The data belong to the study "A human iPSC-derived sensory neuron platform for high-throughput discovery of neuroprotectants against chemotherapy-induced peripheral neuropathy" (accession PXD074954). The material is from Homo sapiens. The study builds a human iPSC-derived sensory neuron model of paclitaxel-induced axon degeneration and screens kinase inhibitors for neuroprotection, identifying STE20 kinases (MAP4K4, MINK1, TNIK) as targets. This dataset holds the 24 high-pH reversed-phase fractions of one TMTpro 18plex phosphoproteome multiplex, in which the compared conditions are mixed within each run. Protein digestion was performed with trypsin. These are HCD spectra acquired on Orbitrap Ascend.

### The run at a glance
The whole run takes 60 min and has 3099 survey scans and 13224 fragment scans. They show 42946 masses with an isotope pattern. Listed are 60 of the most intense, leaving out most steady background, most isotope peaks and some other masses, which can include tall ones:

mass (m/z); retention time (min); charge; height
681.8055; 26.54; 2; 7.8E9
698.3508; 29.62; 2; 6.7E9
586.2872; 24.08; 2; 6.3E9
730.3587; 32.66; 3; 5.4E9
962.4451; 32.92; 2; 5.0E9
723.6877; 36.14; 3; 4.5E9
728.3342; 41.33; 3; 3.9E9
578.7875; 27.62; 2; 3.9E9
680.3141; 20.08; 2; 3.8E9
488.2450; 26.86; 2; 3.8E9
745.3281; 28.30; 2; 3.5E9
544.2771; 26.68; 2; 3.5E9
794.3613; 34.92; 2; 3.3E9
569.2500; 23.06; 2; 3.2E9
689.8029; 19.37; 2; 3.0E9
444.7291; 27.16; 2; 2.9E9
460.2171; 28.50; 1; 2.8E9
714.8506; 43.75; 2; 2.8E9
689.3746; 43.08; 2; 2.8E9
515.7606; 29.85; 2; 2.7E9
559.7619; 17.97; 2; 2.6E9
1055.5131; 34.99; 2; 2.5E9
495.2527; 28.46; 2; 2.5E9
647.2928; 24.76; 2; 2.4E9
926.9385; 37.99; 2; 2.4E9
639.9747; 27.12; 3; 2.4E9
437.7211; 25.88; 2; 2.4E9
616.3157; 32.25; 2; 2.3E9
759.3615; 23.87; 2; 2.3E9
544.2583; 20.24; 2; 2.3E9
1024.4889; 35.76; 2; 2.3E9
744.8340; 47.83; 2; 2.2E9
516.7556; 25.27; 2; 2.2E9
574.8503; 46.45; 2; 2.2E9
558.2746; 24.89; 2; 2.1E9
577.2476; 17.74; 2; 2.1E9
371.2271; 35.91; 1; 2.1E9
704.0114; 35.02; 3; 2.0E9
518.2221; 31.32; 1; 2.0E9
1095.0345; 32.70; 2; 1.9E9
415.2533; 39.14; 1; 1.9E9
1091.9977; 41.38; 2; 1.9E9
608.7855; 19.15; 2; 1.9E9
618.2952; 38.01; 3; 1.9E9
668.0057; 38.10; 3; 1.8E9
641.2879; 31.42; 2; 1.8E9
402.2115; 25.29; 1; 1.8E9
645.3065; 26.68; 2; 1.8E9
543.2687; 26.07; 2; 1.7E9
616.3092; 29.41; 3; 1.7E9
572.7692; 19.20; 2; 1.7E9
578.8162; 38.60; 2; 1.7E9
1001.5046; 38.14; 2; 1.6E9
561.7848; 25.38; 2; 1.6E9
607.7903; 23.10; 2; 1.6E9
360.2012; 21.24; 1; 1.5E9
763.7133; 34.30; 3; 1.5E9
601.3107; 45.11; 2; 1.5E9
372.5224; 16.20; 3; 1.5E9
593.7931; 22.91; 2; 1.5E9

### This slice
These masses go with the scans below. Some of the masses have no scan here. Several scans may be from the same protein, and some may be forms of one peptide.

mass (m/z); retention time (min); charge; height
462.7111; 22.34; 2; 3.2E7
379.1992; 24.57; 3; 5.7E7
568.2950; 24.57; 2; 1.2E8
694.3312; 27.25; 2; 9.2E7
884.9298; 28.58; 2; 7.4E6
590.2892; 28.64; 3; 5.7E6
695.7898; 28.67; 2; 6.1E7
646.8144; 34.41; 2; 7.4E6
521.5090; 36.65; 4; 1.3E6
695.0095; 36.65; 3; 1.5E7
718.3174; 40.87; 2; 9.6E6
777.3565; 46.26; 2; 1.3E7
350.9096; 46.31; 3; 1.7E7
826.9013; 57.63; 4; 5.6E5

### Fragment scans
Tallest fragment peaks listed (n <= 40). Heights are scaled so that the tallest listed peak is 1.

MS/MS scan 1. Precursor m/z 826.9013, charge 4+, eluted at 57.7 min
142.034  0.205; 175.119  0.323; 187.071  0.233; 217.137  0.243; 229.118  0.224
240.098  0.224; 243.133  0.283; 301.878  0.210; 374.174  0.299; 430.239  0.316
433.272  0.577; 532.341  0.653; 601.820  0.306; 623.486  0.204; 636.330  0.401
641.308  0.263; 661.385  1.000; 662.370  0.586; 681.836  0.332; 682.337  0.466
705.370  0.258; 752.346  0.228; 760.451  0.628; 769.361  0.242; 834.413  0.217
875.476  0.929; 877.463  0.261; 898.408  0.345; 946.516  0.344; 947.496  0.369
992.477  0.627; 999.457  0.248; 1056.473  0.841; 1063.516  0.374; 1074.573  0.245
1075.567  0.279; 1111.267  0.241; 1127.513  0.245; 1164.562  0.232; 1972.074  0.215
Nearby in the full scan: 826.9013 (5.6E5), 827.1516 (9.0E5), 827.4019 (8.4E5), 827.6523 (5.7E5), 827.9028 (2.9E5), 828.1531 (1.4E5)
Proposed peptide: [TMTpro]-QVEVDAQQC[Carbamidomethyl]MLEILDTAGTEQFTAM[Oxidation]R
Estimated confidence: 0.99
Assigned peaks: 175.12 = y1, 187.07 = internal DA, 229.12 = internal VE, 243.13 = internal LE, 374.17 = internal MLE, 430.24 = y4-CH4SO, 433.27 = b1, 532.34 = b2, 641.31 = y5, 661.39 = b3, 705.37 = y6-CH4SO, 752.35 = y6-NH3, 760.45 = b4, 769.36 = y6, 834.41 = y7-CH4SO, 875.48 = b5, 898.41 = y7, 946.52 = b6, 992.48 = y9-CH4SO, 999.46 = y8, 1056.47 = y9, 1063.52 = y10-CH4SO, 1074.57 = b7, 1075.57 = b7 13C, 1127.51 = y10, 1164.56 = y11-CH4SO

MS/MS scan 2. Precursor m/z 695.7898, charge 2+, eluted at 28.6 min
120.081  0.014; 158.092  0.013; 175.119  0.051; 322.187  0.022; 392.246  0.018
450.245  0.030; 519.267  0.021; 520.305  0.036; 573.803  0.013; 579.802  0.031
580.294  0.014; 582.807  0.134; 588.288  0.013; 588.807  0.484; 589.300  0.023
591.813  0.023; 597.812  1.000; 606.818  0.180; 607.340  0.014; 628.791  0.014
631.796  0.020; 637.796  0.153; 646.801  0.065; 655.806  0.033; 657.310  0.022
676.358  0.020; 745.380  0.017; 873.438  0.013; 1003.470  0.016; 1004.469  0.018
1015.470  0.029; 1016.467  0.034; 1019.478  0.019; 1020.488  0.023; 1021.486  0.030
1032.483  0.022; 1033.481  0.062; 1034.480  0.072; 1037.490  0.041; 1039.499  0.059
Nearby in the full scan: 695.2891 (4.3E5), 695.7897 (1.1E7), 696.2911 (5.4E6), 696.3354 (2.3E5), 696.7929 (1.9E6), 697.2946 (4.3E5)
Proposed peptide: [TMTpro]-SQSS[Phospho]S[Phospho]QFR
Estimated confidence: 0.85
Other possibilities: [TMTpro]-SQS[Phospho]SS[Phospho]QFR (0.05)
Too few site-determining ions to place the modification firmly.
Assigned peaks (best match): 120.08 = immonium F, 158.09 = y1-NH3, 175.12 = y1, 322.19 = y2, 392.25 = b1, 450.25 = y3, 519.27 = y4-H3PO4, 520.31 = b2, 607.34 = b3, 646.80 = precursor-H3PO4^2+, 676.36 = b4-H3PO4

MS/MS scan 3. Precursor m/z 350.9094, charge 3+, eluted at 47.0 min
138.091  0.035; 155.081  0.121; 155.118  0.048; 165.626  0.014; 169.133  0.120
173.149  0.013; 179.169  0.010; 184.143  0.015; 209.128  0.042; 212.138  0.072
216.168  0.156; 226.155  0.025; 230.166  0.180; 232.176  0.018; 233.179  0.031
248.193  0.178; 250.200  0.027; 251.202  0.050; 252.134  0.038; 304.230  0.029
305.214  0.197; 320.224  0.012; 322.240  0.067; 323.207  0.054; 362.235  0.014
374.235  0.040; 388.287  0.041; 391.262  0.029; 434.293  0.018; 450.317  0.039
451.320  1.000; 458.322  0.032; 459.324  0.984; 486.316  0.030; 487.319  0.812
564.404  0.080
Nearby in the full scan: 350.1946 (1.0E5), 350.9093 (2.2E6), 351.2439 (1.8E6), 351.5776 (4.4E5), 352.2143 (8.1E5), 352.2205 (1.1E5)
Proposed peptide: no confident match

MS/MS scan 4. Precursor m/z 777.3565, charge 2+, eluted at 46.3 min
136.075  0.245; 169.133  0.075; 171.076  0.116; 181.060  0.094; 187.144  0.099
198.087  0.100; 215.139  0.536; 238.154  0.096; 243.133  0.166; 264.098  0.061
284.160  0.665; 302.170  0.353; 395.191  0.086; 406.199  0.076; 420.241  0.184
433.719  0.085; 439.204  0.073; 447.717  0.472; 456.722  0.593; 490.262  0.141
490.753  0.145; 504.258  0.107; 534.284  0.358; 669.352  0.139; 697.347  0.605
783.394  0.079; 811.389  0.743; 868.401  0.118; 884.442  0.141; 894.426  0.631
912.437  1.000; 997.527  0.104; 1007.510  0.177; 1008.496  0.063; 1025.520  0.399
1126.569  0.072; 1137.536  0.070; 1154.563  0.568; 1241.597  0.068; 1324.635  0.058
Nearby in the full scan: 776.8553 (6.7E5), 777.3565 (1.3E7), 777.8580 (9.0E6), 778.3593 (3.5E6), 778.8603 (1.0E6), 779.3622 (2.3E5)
Proposed peptide: [TMTpro]-DNYNTLEST[Phospho]L
Estimated confidence: 0.98
Assigned peaks: 136.08 = immonium Y, 215.14 = y2-H3PO4, 243.13 = internal LE, 302.17 = y3-H3PO4, 420.24 = b1, 534.28 = b2, 669.35 = a3, 697.35 = b3, 783.39 = a4, 811.39 = b4, 884.44 = a5, 894.43 = b5-H2O, 912.44 = b5, 997.53 = a6, 1007.51 = b6-H2O, 1008.50 = b6-NH3, 1025.52 = b6, 1126.57 = a7, 1137.54 = b7-NH3, 1154.56 = b7, 1241.60 = b8, 1324.64 = b9-H3PO4

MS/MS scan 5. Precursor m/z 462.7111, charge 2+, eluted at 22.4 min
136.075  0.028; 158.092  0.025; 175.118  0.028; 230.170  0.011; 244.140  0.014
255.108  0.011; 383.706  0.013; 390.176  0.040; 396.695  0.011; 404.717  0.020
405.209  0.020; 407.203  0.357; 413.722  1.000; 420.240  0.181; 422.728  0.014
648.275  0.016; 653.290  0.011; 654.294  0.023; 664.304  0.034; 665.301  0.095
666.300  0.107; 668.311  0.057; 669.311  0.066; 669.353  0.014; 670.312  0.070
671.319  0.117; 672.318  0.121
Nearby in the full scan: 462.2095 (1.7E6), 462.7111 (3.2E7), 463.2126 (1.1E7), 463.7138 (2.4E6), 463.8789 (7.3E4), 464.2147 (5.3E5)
Proposed peptide: unknown

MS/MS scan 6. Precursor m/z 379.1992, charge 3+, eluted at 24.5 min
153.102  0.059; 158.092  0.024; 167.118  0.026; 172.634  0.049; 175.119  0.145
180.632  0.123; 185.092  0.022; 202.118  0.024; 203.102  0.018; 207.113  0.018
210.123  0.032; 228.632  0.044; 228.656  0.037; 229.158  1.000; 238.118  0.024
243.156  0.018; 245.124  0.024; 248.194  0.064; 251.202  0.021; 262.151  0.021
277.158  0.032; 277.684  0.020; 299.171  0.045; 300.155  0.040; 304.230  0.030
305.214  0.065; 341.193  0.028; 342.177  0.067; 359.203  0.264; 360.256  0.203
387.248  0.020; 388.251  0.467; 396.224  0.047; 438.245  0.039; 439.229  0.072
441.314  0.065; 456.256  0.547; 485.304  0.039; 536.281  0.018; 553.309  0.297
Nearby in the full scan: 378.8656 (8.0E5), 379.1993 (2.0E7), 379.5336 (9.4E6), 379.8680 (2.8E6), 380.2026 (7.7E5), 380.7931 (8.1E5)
Proposed peptide: [TMTpro]-T[Phospho]PPPPSR
Estimated confidence: 0.99
Assigned peaks: 158.09 = y1-NH3, 175.12 = y1, 228.63 = y4^2+, 245.12 = y2-NH3, 262.15 = y2, 277.16 = y5^2+, 305.21 = tag ion, 341.19 = y3-H2O, 342.18 = y3-NH3, 359.20 = y3, 438.25 = y4-H2O, 439.23 = y4-NH3, 456.26 = y4, 485.30 = b2-H3PO4, 536.28 = y5-NH3, 553.31 = y5

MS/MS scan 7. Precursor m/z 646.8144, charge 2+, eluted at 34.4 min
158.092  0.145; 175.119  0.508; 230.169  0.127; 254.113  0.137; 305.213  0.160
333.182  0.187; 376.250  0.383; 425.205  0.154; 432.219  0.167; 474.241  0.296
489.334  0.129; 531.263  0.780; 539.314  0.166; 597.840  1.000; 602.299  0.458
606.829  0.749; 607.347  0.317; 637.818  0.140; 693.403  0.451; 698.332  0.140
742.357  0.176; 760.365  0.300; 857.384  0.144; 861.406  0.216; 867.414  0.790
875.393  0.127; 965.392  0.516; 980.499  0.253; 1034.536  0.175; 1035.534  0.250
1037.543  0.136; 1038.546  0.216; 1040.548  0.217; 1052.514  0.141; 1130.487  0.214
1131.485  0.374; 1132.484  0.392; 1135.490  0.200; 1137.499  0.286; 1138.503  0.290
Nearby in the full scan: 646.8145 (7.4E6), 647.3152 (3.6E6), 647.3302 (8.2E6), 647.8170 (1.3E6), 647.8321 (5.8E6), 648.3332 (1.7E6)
Proposed peptide: [TMTpro]-ALY[Phospho]EAGER
Estimated confidence: 0.90
Assigned peaks: 158.09 = y1-NH3, 175.12 = y1, 305.21 = tag ion, 376.25 = b1, 432.22 = y4, 489.33 = b2, 861.41 = b4

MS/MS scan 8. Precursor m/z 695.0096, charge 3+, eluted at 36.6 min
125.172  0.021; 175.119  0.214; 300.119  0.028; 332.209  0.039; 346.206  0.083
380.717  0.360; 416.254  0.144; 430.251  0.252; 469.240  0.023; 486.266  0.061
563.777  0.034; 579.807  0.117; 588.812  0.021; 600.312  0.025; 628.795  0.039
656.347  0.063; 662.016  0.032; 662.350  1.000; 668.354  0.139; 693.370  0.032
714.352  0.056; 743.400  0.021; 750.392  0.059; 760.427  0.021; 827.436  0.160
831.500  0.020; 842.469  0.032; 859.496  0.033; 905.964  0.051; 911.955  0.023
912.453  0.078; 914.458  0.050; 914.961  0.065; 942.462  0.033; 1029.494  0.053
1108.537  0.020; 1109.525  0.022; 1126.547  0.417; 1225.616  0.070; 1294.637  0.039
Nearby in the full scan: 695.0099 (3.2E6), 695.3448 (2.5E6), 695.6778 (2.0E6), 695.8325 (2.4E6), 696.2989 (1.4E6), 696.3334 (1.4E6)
Proposed peptide: [TMTpro]-RTES[Phospho]VPSDINNPVDR
Estimated confidence: 0.99
Assigned peaks: 175.12 = y1, 300.12 = internal PSD, 346.21 = b3^2+, 380.72 = b4-H3PO4^2+, 430.25 = b5-H3PO4^2+, 469.24 = y4-NH3, 486.27 = y4, 563.78 = y10^2+, 579.81 = b8-H3PO4^2+, 600.31 = y5, 628.80 = b8^2+, 662.35 = precursor-H3PO4^3+, 693.37 = b10-H3PO4^2+, 714.35 = y6, 750.39 = b11-H3PO4^2+, 760.43 = b4-H3PO4, 827.44 = y7, 859.50 = b5-H3PO4, 905.96 = b14-H3PO4^2+, 942.46 = y8, 1029.49 = y9, 1108.54 = y10-H2O, 1109.53 = y10-NH3, 1126.55 = y10, 1225.62 = y11, 1294.64 = y12-H3PO4

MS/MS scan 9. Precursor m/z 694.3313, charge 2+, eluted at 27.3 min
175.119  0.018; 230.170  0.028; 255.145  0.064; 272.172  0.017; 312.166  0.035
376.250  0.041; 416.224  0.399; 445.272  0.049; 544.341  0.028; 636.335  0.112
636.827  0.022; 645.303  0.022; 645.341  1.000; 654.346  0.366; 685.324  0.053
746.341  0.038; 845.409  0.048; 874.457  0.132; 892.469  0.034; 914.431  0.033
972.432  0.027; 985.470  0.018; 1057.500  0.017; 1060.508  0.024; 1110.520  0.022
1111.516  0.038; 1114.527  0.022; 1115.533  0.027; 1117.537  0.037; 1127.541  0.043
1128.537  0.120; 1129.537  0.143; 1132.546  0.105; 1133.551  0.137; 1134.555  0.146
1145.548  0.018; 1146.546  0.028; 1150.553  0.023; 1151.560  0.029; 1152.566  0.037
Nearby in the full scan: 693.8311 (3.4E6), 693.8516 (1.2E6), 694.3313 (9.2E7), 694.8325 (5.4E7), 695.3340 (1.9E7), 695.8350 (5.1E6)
Proposed peptide: [TMTpro]-AS[Phospho]VTNDSGPR
Estimated confidence: 0.99
Assigned peaks: 175.12 = y1, 255.15 = y2-NH3, 272.17 = y2, 312.17 = y3-NH3, 376.25 = b1, 416.22 = y4, 445.27 = b2-H3PO4, 544.34 = b3-H3PO4, 645.34 = precursor-H3PO4^2+, 685.32 = precursor-H2O^2+, 746.34 = y7, 845.41 = y8, 874.46 = b6-H3PO4, 914.43 = y9-H3PO4, 972.43 = b6

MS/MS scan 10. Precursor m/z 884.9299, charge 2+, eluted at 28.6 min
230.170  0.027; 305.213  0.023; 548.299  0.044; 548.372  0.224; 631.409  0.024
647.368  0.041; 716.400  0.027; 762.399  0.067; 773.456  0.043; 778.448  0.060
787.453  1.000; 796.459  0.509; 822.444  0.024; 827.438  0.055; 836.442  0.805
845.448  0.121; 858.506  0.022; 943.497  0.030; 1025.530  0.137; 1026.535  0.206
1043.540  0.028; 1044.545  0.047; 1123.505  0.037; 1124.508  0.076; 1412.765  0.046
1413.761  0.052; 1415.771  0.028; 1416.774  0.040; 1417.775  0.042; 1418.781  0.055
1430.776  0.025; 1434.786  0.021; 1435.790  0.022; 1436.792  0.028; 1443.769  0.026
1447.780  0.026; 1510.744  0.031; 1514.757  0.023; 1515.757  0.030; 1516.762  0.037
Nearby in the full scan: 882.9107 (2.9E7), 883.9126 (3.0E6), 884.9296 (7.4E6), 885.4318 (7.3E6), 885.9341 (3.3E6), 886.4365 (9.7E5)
Proposed peptide: [TMTpro]-GES[Phospho]RPET[Phospho]PK[TMTpro]
Estimated confidence: 0.90
Assigned peaks: 305.21 = tag ion, 548.37 = y2, 631.41 = y3-H3PO4, 716.40 = b4-H3PO4, 1123.51 = b7-H3PO4

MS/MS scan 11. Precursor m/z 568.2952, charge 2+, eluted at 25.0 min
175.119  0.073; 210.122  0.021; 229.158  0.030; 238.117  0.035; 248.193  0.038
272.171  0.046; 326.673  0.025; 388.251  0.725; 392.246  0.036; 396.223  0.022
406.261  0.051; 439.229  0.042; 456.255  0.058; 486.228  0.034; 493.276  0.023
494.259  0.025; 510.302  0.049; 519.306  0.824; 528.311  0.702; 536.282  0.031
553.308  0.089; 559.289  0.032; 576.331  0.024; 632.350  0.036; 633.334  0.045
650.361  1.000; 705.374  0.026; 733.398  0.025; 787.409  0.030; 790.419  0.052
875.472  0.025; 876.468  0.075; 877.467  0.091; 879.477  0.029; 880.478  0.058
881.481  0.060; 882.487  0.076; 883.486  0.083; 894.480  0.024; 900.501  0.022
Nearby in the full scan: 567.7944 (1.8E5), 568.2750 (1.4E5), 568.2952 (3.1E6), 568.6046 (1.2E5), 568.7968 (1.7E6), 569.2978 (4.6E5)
The same neutral mass as scan 6, in a different charge state and at about the same time. Recurring here: scan 6's y1, y4 and y5.
Proposed peptide: [TMTpro]-T[Phospho]PPPPSR
Estimated confidence: 0.98
Assigned peaks: 175.12 = y1, 439.23 = y4-NH3, 456.26 = y4, 486.23 = b1, 519.31 = precursor-H3PO4^2+, 536.28 = y5-NH3, 553.31 = y5, 559.29 = precursor-H2O^2+, 632.35 = y6-H2O, 633.33 = y6-NH3, 650.36 = y6

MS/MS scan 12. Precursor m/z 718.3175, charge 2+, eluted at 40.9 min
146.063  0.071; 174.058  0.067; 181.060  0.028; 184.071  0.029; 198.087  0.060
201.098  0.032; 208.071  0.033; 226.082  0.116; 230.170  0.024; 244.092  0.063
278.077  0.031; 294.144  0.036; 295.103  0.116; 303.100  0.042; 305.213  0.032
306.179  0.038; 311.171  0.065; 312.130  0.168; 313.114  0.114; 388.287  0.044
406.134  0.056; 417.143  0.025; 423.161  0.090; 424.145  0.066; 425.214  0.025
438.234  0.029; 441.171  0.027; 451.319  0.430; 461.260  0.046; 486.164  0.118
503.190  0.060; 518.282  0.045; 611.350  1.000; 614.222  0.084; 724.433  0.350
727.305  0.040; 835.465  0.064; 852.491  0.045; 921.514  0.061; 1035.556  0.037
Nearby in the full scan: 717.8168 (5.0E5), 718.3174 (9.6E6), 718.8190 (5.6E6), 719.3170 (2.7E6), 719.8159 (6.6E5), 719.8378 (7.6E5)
Proposed peptide: [Acetyl]-MENS[Phospho]QLC[Carbamidomethyl]K[TMTpro]
Estimated confidence: 0.99
Assigned peaks: 146.06 = a1, 174.06 = b1, 226.08 = internal EN-H2O, 244.09 = internal EN, 303.10 = b2, 305.21 = tag ion, 417.14 = b3, 451.32 = y1, 461.26 = y5-H3PO4^2+, 486.16 = b4-H3PO4, 518.28 = y6-H3PO4^2+, 611.35 = y2, 614.22 = b5-H3PO4, 724.43 = y3, 727.31 = b6-H3PO4, 835.47 = y4-NH3, 852.49 = y4, 921.51 = y5-H3PO4, 1035.56 = y6-H3PO4

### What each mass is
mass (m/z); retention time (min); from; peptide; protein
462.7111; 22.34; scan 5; unknown; -
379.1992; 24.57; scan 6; [TMTpro]-T[Phospho]PPPPSR; KSR1
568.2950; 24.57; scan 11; [TMTpro]-T[Phospho]PPPPSR; KSR1
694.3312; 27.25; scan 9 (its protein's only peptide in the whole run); [TMTpro]-AS[Phospho]VTNDSGPR; ELP4 (rests on one peptide)
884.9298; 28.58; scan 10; [TMTpro]-GES[Phospho]RPET[Phospho]PK[TMTpro]; NIPBL
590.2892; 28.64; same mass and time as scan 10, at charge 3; [TMTpro]-GES[Phospho]RPET[Phospho]PK[TMTpro]; NIPBL
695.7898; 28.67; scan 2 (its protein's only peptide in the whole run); [TMTpro]-SQSS[Phospho]S[Phospho]QFR (site uncertain); PPP2R5E (rests on one peptide)
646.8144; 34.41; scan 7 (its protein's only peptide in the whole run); [TMTpro]-ALY[Phospho]EAGER; ANXA1 (rests on one peptide)
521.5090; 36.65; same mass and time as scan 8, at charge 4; [TMTpro]-RTES[Phospho]VPSDINNPVDR; KSR1
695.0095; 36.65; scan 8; [TMTpro]-RTES[Phospho]VPSDINNPVDR; KSR1
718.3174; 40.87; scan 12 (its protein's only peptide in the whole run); [Acetyl]-MENS[Phospho]QLC[Carbamidomethyl]K[TMTpro]; HNRNPA0 (rests on one peptide)
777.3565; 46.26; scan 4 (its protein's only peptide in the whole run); [TMTpro]-DNYNTLEST[Phospho]L; C1orf43 (rests on one peptide)
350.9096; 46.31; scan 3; unknown; -
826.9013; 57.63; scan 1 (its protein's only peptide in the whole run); [TMTpro]-QVEVDAQQC[Carbamidomethyl]MLEILDTAGTEQFTAM[Oxidation]R; RAP1B (or a close relative) (rests on one peptide)

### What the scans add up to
- Scans 6, 8 and 11: 2 peptides of Kinase suppressor of Ras 1 (KSR1, Q8IVT5). These scans cover residues 288-294 and 403-417 of its 923 residues.